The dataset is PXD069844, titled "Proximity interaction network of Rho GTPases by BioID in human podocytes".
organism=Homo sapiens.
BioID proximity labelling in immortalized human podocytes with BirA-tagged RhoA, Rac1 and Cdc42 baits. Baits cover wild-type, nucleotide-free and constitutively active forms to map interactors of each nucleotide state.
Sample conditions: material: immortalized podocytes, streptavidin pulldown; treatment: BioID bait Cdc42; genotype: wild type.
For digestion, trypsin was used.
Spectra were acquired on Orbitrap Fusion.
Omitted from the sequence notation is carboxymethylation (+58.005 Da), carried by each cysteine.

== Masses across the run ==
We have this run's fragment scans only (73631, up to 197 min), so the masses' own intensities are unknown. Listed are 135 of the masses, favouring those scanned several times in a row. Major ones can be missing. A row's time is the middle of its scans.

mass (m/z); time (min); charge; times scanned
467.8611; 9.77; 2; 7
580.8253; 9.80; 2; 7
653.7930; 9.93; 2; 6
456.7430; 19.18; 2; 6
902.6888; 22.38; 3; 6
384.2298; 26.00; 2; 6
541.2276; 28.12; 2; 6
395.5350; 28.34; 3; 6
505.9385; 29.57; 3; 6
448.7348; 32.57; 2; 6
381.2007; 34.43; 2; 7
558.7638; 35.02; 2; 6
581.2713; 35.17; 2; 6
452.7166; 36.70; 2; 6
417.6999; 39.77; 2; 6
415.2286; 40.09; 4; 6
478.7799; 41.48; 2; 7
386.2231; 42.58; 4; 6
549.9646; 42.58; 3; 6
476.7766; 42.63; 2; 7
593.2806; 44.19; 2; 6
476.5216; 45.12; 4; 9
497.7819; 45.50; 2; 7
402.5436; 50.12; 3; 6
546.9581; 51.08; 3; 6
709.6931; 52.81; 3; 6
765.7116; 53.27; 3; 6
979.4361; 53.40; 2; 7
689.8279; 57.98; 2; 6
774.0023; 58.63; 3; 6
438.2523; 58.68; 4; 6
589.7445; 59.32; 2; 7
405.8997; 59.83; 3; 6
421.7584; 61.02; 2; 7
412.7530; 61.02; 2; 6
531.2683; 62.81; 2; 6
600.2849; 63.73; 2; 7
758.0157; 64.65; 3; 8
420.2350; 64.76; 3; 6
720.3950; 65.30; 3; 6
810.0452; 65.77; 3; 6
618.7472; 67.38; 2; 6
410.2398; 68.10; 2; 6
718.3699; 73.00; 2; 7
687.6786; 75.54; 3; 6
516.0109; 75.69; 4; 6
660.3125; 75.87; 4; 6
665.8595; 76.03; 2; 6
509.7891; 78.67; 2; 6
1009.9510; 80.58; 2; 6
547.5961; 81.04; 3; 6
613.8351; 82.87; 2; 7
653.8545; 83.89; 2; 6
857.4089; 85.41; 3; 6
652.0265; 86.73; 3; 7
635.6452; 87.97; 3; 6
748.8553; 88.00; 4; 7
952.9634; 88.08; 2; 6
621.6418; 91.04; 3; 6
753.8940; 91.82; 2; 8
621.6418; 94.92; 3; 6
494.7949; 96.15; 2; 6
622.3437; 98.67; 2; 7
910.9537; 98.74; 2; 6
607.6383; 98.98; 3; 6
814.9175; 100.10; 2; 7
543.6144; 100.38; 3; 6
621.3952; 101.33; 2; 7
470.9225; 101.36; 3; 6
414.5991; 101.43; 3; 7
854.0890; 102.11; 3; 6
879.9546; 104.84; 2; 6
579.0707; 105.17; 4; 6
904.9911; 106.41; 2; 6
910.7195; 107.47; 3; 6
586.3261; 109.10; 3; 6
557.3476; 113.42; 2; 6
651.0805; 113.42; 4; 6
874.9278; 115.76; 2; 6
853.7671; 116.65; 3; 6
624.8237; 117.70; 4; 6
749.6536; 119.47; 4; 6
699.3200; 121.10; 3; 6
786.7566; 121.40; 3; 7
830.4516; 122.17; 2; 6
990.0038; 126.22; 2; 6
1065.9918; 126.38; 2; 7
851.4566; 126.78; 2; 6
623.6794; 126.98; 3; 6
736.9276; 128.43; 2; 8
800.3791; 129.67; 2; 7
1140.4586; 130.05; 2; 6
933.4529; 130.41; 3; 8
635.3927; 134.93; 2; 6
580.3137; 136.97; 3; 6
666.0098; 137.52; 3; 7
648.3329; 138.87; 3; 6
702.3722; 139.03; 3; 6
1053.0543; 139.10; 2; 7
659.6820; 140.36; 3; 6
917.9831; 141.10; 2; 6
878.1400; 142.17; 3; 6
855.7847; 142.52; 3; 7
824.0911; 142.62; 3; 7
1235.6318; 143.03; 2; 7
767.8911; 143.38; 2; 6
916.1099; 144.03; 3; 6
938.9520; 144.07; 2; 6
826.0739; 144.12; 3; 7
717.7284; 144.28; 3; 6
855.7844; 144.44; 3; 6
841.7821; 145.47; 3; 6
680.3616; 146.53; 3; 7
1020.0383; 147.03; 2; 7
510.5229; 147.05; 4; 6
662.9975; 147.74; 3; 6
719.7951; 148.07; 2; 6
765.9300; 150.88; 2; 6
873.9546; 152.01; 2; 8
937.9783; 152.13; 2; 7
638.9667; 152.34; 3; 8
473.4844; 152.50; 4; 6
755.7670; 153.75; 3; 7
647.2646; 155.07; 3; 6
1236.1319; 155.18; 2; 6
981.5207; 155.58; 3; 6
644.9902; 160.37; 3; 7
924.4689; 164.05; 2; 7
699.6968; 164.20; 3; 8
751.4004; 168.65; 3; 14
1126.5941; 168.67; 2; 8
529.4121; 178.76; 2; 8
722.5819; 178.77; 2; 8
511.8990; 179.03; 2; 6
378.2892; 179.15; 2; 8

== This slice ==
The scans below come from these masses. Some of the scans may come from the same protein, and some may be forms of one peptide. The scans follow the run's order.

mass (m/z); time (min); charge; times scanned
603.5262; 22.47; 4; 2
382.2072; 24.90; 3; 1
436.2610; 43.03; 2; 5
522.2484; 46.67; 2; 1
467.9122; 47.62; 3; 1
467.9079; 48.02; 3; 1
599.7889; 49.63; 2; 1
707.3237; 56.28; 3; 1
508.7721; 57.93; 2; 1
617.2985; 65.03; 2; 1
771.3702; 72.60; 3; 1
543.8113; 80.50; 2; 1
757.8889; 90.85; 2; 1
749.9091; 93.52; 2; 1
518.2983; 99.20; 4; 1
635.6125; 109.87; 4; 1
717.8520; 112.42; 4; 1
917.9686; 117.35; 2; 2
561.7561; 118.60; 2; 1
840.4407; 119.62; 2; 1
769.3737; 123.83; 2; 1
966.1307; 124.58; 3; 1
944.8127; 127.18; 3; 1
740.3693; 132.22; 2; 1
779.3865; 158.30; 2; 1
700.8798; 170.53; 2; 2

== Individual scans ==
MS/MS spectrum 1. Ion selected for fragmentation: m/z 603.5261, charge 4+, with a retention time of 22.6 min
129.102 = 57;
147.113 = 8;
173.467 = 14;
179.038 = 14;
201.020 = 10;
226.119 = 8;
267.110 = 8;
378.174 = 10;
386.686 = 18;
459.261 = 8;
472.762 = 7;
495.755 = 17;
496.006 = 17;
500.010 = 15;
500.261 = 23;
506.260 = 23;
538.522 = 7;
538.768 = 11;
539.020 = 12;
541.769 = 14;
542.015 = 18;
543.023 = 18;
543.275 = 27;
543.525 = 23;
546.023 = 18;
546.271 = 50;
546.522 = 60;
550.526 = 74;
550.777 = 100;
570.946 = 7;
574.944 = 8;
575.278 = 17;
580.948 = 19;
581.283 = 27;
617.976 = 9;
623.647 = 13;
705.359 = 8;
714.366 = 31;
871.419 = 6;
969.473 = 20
Top candidate: unidentified

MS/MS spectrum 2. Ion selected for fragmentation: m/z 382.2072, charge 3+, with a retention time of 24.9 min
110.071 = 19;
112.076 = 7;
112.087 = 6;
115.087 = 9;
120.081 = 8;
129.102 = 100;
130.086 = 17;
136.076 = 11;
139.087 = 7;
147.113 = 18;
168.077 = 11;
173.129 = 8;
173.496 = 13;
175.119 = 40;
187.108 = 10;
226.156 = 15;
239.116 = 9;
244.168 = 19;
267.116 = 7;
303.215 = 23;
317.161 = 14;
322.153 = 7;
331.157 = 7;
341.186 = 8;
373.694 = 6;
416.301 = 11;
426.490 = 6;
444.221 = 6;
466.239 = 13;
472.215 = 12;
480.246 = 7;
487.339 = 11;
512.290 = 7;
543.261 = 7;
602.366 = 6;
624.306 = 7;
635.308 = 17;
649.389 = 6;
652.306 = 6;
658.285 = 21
Top candidate: GREEADALKR (confidence 0.99)
Protein: Protein FAM83G (FAM83G, A6ND36)
Matched peaks:
  112.09 Imm-R-NH3
  175.12 y1+
  244.17 y4++
  303.22 y2+
  416.30 y3+
  444.22 a4+
  466.24 y8++
  472.22 b4+
  487.34 y4+
  543.26 b5+
  602.37 y5+
  658.29 b6+

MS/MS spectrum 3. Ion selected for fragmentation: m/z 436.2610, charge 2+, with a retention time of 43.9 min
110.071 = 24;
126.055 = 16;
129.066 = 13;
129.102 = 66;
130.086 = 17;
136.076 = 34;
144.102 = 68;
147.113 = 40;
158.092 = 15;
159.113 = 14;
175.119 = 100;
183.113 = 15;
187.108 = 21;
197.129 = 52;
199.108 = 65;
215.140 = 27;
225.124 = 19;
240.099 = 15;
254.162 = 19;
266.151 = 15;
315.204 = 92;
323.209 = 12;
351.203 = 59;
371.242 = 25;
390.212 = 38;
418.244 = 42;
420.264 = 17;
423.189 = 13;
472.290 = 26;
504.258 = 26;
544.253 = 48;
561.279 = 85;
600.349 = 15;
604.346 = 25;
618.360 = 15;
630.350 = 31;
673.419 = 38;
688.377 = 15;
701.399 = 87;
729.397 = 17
Top candidate: unknown

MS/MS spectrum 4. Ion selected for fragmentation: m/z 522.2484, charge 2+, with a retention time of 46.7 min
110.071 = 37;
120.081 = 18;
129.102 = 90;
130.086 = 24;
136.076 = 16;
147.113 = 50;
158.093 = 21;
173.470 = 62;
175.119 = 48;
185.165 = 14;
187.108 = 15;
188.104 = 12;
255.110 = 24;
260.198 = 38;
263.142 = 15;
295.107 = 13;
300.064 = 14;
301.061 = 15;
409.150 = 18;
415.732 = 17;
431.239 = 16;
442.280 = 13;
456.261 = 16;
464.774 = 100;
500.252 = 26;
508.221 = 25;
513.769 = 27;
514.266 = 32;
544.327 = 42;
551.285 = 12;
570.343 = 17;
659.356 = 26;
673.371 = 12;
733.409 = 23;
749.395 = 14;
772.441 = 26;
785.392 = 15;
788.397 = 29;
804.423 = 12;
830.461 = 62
Top candidate: [Formyl]-EHNVFQNK (confidence 0.50)
Protein: Kinectin (KTN1, Q86UP2), if the peptide is right
Matched peaks:
  110.07 Imm-H
  120.08 Imm-F
  129.10 y1-H2O+
  130.09 y1-NH3+
  147.11 y1+
  295.11 b2+
  409.15 b3+
  508.22 b4+
  749.40 y6+

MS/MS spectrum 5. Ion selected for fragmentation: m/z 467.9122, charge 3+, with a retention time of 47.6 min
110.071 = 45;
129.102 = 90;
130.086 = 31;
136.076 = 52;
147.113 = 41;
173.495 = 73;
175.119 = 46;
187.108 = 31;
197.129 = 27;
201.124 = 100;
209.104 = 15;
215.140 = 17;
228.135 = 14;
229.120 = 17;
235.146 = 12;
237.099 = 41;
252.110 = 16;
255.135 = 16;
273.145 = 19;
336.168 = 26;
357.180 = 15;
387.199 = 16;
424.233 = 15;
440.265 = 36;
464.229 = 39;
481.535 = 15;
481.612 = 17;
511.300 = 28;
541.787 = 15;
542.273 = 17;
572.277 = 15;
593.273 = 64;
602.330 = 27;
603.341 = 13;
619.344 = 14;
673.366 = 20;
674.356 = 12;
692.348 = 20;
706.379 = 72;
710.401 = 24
Top candidate: [Formyl]-AHVQEVAQHNLK (confidence 0.85)
Protein: Kinectin (KTN1, Q86UP2)
Matched peaks:
  110.07 Imm-H
  129.10 y1-H2O+
  130.09 y1-NH3+
  147.11 y1+
  209.10 a2+
  237.10 b2+
  336.17 b3+
  357.18 VQE internal
  464.23 b4+
  511.30 y4+
  593.27 b5+
  692.35 b6+
  710.40 y6+

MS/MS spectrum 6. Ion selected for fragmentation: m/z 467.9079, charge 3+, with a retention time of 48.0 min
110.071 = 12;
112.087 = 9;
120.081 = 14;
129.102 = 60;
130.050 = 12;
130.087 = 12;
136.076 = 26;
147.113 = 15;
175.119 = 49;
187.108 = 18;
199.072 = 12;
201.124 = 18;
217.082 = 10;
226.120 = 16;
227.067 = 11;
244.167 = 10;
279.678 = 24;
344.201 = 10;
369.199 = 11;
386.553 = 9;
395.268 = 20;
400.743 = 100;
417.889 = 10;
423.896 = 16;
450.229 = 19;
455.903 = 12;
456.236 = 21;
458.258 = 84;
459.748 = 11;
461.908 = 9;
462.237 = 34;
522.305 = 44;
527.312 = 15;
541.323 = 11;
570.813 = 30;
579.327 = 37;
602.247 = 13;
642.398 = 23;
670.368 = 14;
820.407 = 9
Top candidate: [Formyl]-SENKDIENLRR (confidence 0.85)
Protein: Kinectin (KTN1, Q86UP2)
Matched peaks:
  112.09 Imm-R-NH3
  175.12 y1+
  217.08 a2+
  227.07 b2-H2O+
  279.68 y4++
  344.20 y5++
  386.55 y9+++
  400.74 y6++
  458.26 y7++
  461.91 precursor-H2O+++
  462.24 precursor-NH3+++
  522.31 y8++
  541.32 y4-NH3+
  570.81 y9-NH3++
  579.33 y9++
  602.25 b5+
  670.37 y5-NH3+

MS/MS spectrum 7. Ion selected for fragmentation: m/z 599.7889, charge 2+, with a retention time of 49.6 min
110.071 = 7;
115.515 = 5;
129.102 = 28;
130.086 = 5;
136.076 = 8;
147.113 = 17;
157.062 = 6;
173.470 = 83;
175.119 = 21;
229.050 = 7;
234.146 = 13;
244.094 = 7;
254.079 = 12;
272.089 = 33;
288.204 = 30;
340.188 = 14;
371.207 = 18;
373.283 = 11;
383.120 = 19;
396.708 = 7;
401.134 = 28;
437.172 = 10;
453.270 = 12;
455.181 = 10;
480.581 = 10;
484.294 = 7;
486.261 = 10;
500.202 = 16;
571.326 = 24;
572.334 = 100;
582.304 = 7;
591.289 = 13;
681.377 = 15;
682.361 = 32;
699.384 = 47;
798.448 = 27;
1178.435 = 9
Top candidate: [Formyl]-ENEVQSLHSK (confidence 0.85)
Protein: Kinectin (KTN1, Q86UP2)
Matched peaks:
  110.07 Imm-H
  129.10 y1-H2O+
  130.09 y1-NH3+
  147.11 y1+
  234.15 y2+
  244.09 a2+
  254.08 b2-H2O+
  272.09 b2+
  371.21 y3+
  383.12 b3-H2O+
  401.13 b3+
  484.29 y4+
  500.20 b4+
  571.33 y5+
  681.38 y6-H2O+
  682.36 y6-NH3+
  699.38 y6+
  798.45 y7+

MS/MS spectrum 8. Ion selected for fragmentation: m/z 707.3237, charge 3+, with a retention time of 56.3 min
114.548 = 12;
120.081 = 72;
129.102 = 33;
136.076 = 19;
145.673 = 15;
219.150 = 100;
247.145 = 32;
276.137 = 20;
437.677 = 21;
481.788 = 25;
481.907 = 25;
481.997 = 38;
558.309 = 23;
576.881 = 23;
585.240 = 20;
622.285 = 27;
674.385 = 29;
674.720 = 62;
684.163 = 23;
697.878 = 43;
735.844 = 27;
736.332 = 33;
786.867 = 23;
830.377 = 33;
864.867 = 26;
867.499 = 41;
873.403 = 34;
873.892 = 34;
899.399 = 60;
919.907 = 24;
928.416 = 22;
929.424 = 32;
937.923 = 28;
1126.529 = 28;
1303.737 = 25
Top candidate: VFQSSTSQEQVYNDCAKK (confidence 0.90)
Protein: Kinesin-1 heavy chain (KIF5B, P33176)
Matched peaks:
  120.08 Imm-F
  129.10 y1-H2O+
  136.08 Imm-Y
  219.15 a2+
  247.15 b2+
  276.14 FQ internal
  622.29 y5+
  735.84 y12++
  736.33 y6+
  864.87 y15-NH3++
  873.40 y15++
  899.40 y7+
  928.42 y16-H2O++
  1126.53 y9+

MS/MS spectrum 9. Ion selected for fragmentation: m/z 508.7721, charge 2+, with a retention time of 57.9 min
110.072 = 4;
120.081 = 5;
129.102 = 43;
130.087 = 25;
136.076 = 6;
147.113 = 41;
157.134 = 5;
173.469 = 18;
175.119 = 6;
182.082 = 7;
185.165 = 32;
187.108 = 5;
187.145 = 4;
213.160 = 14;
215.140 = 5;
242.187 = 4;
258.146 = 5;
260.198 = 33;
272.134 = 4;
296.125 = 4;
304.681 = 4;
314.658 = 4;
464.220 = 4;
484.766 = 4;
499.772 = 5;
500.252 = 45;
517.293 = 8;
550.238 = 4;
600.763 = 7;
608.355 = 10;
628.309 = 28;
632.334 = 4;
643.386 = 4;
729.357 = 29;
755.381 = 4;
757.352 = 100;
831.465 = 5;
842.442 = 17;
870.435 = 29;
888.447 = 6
Top candidate: [Formyl]-SRLDQELK (confidence 0.70) / S[Formyl]RLDQELK (confidence 0.15)
Protein: Small ribosomal subunit protein uS4 (RPS9, P46781)
Matched peaks, taking the likeliest candidate:
  129.10 y1-H2O+
  130.09 y1-NH3+
  147.11 y1+
  242.19 y2-H2O+
  260.20 y2+
  272.13 b2+
  314.66 b5++
  499.77 precursor-H2O++
  500.25 b4+
  517.29 y4+
  628.31 b5+
  632.33 y5+
  729.36 a6+
  757.35 b6+
  842.44 a7+
  870.44 b7+

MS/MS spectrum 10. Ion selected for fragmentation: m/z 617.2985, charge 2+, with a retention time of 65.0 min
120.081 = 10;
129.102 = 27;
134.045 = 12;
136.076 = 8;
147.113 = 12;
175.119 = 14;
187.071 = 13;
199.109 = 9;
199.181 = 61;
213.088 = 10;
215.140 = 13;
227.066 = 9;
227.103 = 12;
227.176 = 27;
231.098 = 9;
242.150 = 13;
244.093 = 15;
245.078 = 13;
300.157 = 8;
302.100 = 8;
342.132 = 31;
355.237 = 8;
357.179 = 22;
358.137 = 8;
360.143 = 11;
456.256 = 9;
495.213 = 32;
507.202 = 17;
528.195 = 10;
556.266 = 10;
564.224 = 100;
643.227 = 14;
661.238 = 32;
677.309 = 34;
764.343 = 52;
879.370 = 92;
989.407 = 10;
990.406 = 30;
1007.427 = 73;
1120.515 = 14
Top candidate: ILQDSLGGNCR (confidence 0.99)
Protein: Kinesin-1 heavy chain (KIF5B, P33176) (or a close relative)
Matched peaks:
  175.12 y1+
  199.18 a2+
  227.18 b2+
  242.15 LQ internal
  244.09 QD internal
  355.24 b3+
  357.18 LQD internal
  495.21 y9-H2O++
  507.20 y4+
  564.22 y5+
  677.31 y6+
  764.34 y7+
  879.37 y8+
  990.41 y9-NH3+
  1007.43 y9+
  1120.52 y10+

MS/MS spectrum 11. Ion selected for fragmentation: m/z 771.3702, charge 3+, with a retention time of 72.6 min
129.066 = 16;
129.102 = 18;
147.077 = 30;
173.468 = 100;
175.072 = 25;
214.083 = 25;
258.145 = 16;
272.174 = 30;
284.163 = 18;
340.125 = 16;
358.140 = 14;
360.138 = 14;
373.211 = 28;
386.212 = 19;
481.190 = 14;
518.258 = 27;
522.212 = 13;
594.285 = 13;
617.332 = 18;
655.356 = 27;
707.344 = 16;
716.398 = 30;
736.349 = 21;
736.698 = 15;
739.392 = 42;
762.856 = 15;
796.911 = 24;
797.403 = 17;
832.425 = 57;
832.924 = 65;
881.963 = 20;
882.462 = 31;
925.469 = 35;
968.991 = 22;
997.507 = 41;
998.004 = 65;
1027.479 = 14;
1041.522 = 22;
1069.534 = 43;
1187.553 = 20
Top candidate: SSGSGSSVADERVDYVVVDQQK (confidence 0.99)
Protein: GRB2-associated-binding protein 1 (GAB1, Q13480)
Matched peaks:
  129.10 y1-H2O+
  147.08 a2+
  175.07 b2+
  214.08 b3-H2O+
  258.15 y2-NH3+
  358.14 b5-H2O+
  386.21 y3-NH3+
  518.26 y4+
  617.33 y5+
  716.40 y6+
  739.39 y12++
  796.91 y13++
  832.43 y14++
  832.92 y14++ 13C
  881.96 y15++
  882.46 y15++ 13C
  925.47 y16++
  968.99 y17++
  997.51 y18++
  998.00 y18++ 13C
  1069.53 y20++

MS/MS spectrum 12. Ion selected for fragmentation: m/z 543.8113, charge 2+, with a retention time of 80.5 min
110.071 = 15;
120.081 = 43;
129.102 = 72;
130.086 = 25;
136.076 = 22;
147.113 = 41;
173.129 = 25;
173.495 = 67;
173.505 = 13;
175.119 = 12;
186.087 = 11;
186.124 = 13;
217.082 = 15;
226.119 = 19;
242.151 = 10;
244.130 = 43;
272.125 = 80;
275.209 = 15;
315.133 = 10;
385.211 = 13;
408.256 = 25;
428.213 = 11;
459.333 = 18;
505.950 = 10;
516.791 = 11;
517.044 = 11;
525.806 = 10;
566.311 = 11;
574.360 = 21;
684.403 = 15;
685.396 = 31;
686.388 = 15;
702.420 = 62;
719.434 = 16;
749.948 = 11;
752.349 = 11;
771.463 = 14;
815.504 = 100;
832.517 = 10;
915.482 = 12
Top candidate: [Formyl]-SGVIQDALKK (confidence 0.80) / S[Formyl]GVIQDALKK (confidence 0.05)
Protein: Kinectin (KTN1, Q86UP2)
Matched peaks, taking the likeliest candidate:
  129.10 y1-H2O+
  130.09 y1-NH3+
  147.11 y1+
  242.15 IQ internal
  244.13 a3+
  272.13 b3+
  275.21 y2+
  315.13 QDA internal
  385.21 b4+
  408.26 y7++
  459.33 y4+
  574.36 y5+
  684.40 y6-H2O+
  685.40 y6-NH3+
  702.42 y6+
  815.50 y7+

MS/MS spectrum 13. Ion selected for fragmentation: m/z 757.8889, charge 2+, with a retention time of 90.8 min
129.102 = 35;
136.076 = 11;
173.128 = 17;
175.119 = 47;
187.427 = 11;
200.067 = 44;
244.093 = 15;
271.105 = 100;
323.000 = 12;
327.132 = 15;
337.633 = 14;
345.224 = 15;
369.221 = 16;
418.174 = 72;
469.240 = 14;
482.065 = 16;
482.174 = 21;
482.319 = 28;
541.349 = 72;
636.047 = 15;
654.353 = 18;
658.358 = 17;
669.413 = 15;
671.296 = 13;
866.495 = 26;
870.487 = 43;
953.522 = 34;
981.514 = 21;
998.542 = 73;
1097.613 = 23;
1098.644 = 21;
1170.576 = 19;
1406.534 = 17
Top candidate: [Formyl]-GGGAFVQNSQPVAVR (confidence 0.90)
Protein: Kinesin-1 heavy chain (KIF5B, P33176)
Matched peaks:
  175.12 y1+
  200.07 b3+
  271.11 b4+
  345.22 y3+
  418.17 b5+
  541.35 y5+
  658.36 y12++
  669.41 y6+
  870.49 y8+
  981.51 y9-NH3+
  998.54 y9+
  1097.61 y10+
  1170.58 b12+

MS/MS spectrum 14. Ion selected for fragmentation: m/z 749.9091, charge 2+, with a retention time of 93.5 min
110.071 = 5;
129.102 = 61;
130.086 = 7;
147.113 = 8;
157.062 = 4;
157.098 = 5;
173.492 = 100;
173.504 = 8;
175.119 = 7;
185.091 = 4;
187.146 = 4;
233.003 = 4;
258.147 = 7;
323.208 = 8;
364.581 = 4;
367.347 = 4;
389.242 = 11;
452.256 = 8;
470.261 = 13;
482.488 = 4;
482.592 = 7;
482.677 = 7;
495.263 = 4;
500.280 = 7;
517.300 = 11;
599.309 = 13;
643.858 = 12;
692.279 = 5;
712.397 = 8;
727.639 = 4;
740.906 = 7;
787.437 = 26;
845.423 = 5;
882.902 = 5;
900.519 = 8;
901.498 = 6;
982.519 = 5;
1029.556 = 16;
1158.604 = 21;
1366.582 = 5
Top candidate: [Formyl]-ALKEEIGNVQLEK (confidence 0.85)
Protein: Kinectin (KTN1, Q86UP2)
Matched peaks:
  129.10 y1-H2O+
  130.09 y1-NH3+
  147.11 y1+
  258.15 y2-H2O+
  323.21 b3-H2O+
  389.24 y3+
  452.26 b4-H2O+
  470.26 b4+
  500.28 y4-NH3+
  517.30 y4+
  599.31 b5+
  643.86 y11++
  712.40 b6+
  740.91 precursor-H2O++
  787.44 y7+
  900.52 y8+
  982.52 b9+
  1029.56 y9+
  1158.60 y10+

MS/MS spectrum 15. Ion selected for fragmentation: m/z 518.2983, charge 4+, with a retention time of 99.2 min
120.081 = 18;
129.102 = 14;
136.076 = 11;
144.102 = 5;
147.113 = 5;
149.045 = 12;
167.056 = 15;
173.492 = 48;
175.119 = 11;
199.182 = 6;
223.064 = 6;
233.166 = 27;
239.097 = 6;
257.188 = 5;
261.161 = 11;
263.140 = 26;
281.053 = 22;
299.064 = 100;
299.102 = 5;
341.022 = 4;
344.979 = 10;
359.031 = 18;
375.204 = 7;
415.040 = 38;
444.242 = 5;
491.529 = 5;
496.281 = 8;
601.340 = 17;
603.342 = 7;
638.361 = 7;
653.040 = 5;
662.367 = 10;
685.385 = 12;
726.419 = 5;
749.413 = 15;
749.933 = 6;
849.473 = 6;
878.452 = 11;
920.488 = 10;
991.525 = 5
Top candidate: IFLAQKPAPLLESPFKDR (confidence 0.99)
Protein: AP-3 complex subunit beta-1 (AP3B1, O00203)
Matched peaks:
  120.08 Imm-F
  175.12 y1+
  233.17 a2+
  261.16 b2+
  375.20 y6++
  601.34 y10++
  653.04 y17+++
  662.37 y5+
  685.39 y12++
  749.41 y6+
  878.45 y7+
  991.53 y8+

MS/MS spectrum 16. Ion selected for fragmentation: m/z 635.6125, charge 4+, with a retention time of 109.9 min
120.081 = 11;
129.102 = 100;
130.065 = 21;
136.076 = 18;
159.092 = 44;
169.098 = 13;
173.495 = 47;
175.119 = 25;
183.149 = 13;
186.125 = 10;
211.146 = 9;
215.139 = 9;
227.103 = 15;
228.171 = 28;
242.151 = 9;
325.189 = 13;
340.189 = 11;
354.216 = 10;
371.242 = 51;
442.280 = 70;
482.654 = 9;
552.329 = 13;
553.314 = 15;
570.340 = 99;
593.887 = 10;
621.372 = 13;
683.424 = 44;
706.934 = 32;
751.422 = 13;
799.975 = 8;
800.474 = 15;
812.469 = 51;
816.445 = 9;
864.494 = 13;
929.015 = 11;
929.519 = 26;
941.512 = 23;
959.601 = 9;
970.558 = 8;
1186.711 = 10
Top candidate: VKPAPLEIKPLPEWEELQAPVR (confidence 0.90)
Protein: GRB2-associated-binding protein 1 (GAB1, Q13480)
Matched peaks:
  159.09 Imm-W
  169.10 PA internal
  175.12 y1+
  186.13 y3++
  211.15 b2-NH3+
  227.10 PE internal
  228.17 b2+
  242.15 LQ internal
  340.19 PLE internal
  354.22 y3-NH3+
  371.24 y3+
  442.28 y4+
  553.31 y5-NH3+
  570.34 y5+
  593.89 b11++
  683.42 y6+
  706.93 b13++
  799.98 b14++
  800.47 b14++ 13C
  812.47 y7+
  864.49 b15++
  929.02 b16++
  941.51 y8+
  959.60 b9-NH3+

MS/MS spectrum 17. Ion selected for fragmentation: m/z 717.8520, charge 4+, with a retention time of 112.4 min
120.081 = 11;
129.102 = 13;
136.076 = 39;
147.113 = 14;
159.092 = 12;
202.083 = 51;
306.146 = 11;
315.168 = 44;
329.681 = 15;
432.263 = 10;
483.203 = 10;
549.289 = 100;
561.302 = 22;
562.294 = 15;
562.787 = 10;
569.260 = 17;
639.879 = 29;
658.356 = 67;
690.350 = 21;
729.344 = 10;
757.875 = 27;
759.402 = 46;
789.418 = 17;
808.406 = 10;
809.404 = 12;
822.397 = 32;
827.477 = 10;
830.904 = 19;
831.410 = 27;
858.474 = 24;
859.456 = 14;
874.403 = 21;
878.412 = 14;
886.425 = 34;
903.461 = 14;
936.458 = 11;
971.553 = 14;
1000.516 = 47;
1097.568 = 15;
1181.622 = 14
Top candidate: SNILWDKEHIYDEQPPNVEEWVK (confidence 0.99)
Protein: Occludin (OCLN, Q16625)
Matched peaks:
  129.10 y1-H2O+
  136.08 Imm-Y
  147.11 y1+
  159.09 Imm-W
  202.08 b2+
  315.17 b3+
  432.26 y3+
  549.29 y9++
  561.30 y4+
  569.26 PNVEE internal
  690.35 y5+
  757.88 b12++
  789.42 y6+
  822.40 b13++
  886.43 b14++
  903.46 y7+
  1000.52 y8+
  1097.57 y9+
Another precursor seems to contribute: AAYPDLENPPLLVTPSQQAK/3 at m/z 718.05, with b3+ 306.15, y6+ 658.36, y7+ 759.40, y8+ 858.47, b8+ 874.40, y9+ 971.55

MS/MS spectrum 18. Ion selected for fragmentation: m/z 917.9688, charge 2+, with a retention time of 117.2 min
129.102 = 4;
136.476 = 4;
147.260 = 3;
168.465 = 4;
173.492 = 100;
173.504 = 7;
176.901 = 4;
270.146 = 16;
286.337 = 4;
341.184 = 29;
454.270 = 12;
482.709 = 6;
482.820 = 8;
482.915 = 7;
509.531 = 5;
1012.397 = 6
Top candidate: [Formyl]-LQALANEQAAAAHELEK (confidence 0.35)
Protein: Kinectin (KTN1, Q86UP2), if the peptide is right
Matched peaks:
  129.10 y1-H2O+
  270.15 b2+
  341.18 b3+
  454.27 b4+

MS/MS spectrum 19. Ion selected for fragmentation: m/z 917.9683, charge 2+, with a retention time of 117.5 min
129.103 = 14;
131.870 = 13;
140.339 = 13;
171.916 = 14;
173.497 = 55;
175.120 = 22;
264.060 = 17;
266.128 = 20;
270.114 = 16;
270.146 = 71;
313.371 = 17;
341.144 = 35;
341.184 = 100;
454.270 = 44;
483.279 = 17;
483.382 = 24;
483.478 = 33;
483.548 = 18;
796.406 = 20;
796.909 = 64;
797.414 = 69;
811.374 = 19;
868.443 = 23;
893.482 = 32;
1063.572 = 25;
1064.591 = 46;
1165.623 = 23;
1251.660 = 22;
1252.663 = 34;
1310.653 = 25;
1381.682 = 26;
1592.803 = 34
Top candidate: [Formyl]-LQALANEQAAAAHELEK (confidence 0.40)
Protein: Kinectin (KTN1, Q86UP2), if the peptide is right
Matched peaks:
  129.10 y1-H2O+
  270.15 b2+
  341.18 b3+
  454.27 b4+
  797.41 y7+
  868.44 y8+
  1310.65 y12+
  1381.68 y13+

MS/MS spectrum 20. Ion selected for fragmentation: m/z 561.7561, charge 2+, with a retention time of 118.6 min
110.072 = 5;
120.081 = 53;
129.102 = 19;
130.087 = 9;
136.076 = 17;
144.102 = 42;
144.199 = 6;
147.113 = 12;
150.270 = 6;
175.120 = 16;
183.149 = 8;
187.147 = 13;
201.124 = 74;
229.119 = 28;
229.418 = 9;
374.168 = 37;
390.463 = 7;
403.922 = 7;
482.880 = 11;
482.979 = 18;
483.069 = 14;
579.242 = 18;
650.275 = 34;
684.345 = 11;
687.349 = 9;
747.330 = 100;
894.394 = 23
Top candidate: DIFPAGWCR (confidence 0.99)
Protein: Sex comb on midleg-like protein 2 (SCML2, Q9UQR0)
Matched peaks:
  120.08 Imm-F
  175.12 y1+
  201.12 a2+
  229.12 b2+
  374.17 y6++
  579.24 y4+
  650.28 y5+
  747.33 y6+
  894.39 y7+

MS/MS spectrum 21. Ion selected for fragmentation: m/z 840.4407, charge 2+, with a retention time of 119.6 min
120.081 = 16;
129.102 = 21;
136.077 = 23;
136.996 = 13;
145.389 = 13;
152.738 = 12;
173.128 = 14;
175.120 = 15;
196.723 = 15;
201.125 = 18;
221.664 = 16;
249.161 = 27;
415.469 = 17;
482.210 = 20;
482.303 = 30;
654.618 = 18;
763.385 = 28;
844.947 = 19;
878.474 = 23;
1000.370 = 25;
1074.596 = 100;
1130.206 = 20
Top candidate: none found

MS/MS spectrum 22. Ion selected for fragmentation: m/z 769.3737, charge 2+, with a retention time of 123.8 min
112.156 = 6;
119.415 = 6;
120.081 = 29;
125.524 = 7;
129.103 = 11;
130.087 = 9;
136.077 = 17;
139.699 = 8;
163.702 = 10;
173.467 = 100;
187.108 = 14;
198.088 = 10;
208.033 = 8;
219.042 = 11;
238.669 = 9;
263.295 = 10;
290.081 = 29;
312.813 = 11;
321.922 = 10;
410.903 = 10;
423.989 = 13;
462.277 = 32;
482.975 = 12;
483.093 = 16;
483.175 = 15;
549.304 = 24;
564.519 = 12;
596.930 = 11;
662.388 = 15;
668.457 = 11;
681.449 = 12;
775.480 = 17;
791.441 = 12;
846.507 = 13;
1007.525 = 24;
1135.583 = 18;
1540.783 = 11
Top candidate: GCALQCAILSPAFK (confidence 0.99)
Protein: Heat shock protein 105 kDa (HSPH1, Q92598) (or a close relative)
Matched peaks:
  120.08 Imm-F
  129.10 y1-H2O+
  130.09 y1-NH3+
  219.04 b2+
  290.08 b3+
  462.28 y4+
  549.30 y5+
  662.39 y6+
  775.48 y7+
  846.51 y8+
  1007.53 y9+
  1135.58 y10+

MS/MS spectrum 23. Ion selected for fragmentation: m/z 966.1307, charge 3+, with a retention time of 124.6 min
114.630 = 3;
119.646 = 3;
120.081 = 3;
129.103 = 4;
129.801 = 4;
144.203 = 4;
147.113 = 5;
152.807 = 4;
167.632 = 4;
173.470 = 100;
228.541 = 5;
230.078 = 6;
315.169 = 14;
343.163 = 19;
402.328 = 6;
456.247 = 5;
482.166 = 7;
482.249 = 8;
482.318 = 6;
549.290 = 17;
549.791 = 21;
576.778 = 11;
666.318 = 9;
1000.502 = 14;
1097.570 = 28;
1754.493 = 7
Top candidate: [Formyl]-SNILWDKEHIYDEQPPNVEEWVK (confidence 0.30) / S[Formyl]NILWDKEHIYDEQPPNVEEWVK (confidence 0.05)
Protein: Occludin (OCLN, Q16625), if the peptide is right
Matched peaks, taking the likeliest candidate:
  129.10 y1-H2O+
  147.11 y1+
  230.08 b2+
  315.17 a3+
  343.16 b3+
  456.25 b4+
  549.29 y9++
  549.79 y9++ 13C
  1000.50 y8+
  1097.57 y9+

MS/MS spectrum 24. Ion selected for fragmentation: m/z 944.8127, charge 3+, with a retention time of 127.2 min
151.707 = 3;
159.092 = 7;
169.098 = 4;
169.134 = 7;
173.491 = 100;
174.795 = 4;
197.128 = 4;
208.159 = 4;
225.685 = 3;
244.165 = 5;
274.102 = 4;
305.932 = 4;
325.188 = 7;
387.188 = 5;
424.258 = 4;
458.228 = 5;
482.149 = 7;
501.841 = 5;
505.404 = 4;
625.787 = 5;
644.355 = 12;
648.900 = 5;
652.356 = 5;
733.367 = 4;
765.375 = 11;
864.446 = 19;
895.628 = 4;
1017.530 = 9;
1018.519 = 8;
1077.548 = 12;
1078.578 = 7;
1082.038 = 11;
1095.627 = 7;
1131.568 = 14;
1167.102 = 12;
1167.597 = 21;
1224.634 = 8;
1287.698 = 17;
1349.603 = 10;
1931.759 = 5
Top candidate: LSDALAVEDDQVAPVPLNVVETSSSVR plus a sodium ion in place of a proton (+21.982 Da), site not determined (confidence 0.40)
Protein: Kinectin (KTN1, Q86UP2), if the peptide is right
Matched peaks:
  274.10 SDA internal
  325.19 PLN internal
  387.19 b4+
  424.26 VPLN internal
  644.36 y12++
  765.38 y7+
  864.45 y8+
  1077.55 y10+
  1082.04 y20++
  1131.57 y21++
  1167.10 y22++
  1167.60 y22++ 13C
  1287.70 y12+
  1349.60 b13+

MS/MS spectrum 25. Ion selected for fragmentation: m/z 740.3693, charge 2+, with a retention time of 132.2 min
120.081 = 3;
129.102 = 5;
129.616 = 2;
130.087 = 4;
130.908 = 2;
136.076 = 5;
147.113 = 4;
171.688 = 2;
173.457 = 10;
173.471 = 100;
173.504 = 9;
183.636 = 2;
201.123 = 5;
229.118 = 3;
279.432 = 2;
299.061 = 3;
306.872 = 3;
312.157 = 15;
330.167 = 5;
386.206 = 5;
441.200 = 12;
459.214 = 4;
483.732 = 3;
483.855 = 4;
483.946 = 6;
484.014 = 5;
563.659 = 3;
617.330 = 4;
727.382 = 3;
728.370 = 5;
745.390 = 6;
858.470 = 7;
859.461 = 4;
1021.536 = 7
Top candidate: [Formyl]-SLTEYLQNVEQK (confidence 0.85)
Protein: Kinesin-1 heavy chain (KIF5B, P33176)
Matched peaks:
  129.10 y1-H2O+
  130.09 y1-NH3+
  136.08 Imm-Y
  147.11 y1+
  201.12 a2+
  229.12 b2+
  312.16 b3-H2O+
  330.17 b3+
  386.21 y3-H2O+
  441.20 b4-H2O+
  459.21 b4+
  617.33 y5+
  727.38 y6-H2O+
  728.37 y6-NH3+
  745.39 y6+
  858.47 y7+
  1021.54 y8+

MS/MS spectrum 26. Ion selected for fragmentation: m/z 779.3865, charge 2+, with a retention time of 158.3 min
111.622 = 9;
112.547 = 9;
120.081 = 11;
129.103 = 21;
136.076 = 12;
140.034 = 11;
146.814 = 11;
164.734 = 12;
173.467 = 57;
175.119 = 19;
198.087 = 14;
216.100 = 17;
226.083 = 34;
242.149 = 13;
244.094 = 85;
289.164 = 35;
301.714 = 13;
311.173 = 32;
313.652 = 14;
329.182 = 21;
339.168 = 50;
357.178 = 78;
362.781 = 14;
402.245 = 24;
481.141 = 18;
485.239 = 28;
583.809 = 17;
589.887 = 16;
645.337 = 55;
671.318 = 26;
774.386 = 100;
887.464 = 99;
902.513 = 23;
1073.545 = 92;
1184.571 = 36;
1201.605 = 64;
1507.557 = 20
Top candidate: [Formyl]-NTIQWLENELNR (confidence 0.85)
Protein: Kinesin-1 heavy chain (KIF5B, P33176)
Matched peaks:
  175.12 y1+
  216.10 a2+
  226.08 b2-H2O+
  242.15 IQ internal
  244.09 b2+
  289.16 y2+
  329.18 a3+
  339.17 b3-H2O+
  357.18 b3+
  402.25 y3+
  485.24 b4+
  645.34 y5+
  671.32 b5+
  774.39 y6+
  887.46 y7+
  1073.55 y8+
  1184.57 y9-NH3+
  1201.61 y9+

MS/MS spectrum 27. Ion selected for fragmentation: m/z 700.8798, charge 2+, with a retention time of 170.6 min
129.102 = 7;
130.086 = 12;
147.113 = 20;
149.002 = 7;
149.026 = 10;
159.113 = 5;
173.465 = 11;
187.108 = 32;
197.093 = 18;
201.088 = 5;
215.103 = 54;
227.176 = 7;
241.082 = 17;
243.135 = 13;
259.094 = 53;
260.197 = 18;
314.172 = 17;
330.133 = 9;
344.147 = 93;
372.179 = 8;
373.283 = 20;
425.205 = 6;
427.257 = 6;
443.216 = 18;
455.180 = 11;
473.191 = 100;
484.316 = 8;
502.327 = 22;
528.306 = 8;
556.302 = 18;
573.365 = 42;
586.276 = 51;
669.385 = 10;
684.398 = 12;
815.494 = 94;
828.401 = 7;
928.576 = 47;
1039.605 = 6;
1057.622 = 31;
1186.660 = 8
Top candidate: [Formyl]-SVEELLEAELLK (confidence 0.90)
Protein: Kinectin (KTN1, Q86UP2)
Matched peaks:
  129.10 y1-H2O+
  130.09 y1-NH3+
  147.11 y1+
  187.11 a2+
  197.09 b2-H2O+
  201.09 EA internal
  215.10 b2+
  227.18 LL internal
  241.08 EE-H2O internal
  243.14 EL internal
  259.09 EE internal
  260.20 y2+
  314.17 LEA internal
  330.13 EAE internal
  344.15 b3+
  372.18 EEL internal
  373.28 y3+
  427.26 LLEA internal
  443.22 LEAE internal
  455.18 b4-H2O+
  473.19 b4+
  484.32 y4-H2O+
  502.33 y4+
  573.37 y5+
  586.28 b5+
  684.40 y6-H2O+
  815.49 y7+
  828.40 b7+
  928.58 y8+
  1039.61 y9-H2O+
  1057.62 y9+
  1186.66 y10+

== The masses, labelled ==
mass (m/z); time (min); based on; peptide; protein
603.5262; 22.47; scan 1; unlabelled; -
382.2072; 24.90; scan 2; GREEADALKR; FAM83G
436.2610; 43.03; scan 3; unlabelled; -
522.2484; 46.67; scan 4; [Formyl]-EHNVFQNK (uncertain); KTN1, if the peptide is right
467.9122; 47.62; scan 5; [Formyl]-AHVQEVAQHNLK; KTN1
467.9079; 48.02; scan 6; [Formyl]-SENKDIENLRR; KTN1
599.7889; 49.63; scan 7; [Formyl]-ENEVQSLHSK; KTN1
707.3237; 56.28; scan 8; VFQSSTSQEQVYNDCAKK; KIF5B
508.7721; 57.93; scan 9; [Formyl]-SRLDQELK (site uncertain); RPS9
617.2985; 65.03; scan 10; ILQDSLGGNCR; KIF5B (or a close relative)
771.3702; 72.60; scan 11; SSGSGSSVADERVDYVVVDQQK; GAB1
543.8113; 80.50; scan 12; [Formyl]-SGVIQDALKK (site uncertain); KTN1
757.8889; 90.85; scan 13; [Formyl]-GGGAFVQNSQPVAVR; KIF5B
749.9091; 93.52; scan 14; [Formyl]-ALKEEIGNVQLEK; KTN1
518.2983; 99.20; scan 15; IFLAQKPAPLLESPFKDR; AP3B1
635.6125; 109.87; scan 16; VKPAPLEIKPLPEWEELQAPVR; GAB1
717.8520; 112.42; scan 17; SNILWDKEHIYDEQPPNVEEWVK; OCLN
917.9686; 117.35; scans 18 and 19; [Formyl]-LQALANEQAAAAHELEK (only a guess); KTN1, if the peptide is right
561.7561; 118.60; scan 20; DIFPAGWCR; SCML2
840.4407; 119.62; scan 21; unlabelled; -
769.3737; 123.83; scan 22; GCALQCAILSPAFK; HSPH1 (or a close relative)
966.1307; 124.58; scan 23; [Formyl]-SNILWDKEHIYDEQPPNVEEWVK (only a guess); OCLN, if the peptide is right
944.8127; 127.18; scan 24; LSDALAVEDDQVAPVPLNVVETSSSVR, carrying a sodium ion in place of a proton (+21.982 Da) at an undetermined site (only a guess); KTN1, if the peptide is right
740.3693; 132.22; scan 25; [Formyl]-SLTEYLQNVEQK; KIF5B
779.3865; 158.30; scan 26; [Formyl]-NTIQWLENELNR; KIF5B
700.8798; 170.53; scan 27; [Formyl]-SVEELLEAELLK; KTN1

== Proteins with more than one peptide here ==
- Scans 5, 6, 7, 12, 14 and 27: 6 peptides of Kinectin (KTN1, Q86UP2). These scans cover residues 312-321, 526-535, 812-823, 840-852, 909-920 and 1194-1204 of its 1357 residues. Scans 4, 18, 19 and 24 may belong here too.
- Scans 8, 10, 13, 25 and 26: 5 peptides of Kinesin-1 heavy chain (KIF5B, P33176). These scans cover residues 51-68, 285-295, 356-367, 645-656 and 942-956 of its 963 residues. 1 of the peptides could also come from a close relative.
- Scans 11 and 16: 2 peptides of GRB2-associated-binding protein 1 (GAB1, Q13480). These scans cover residues 529-550 and 645-666 of its 694 residues.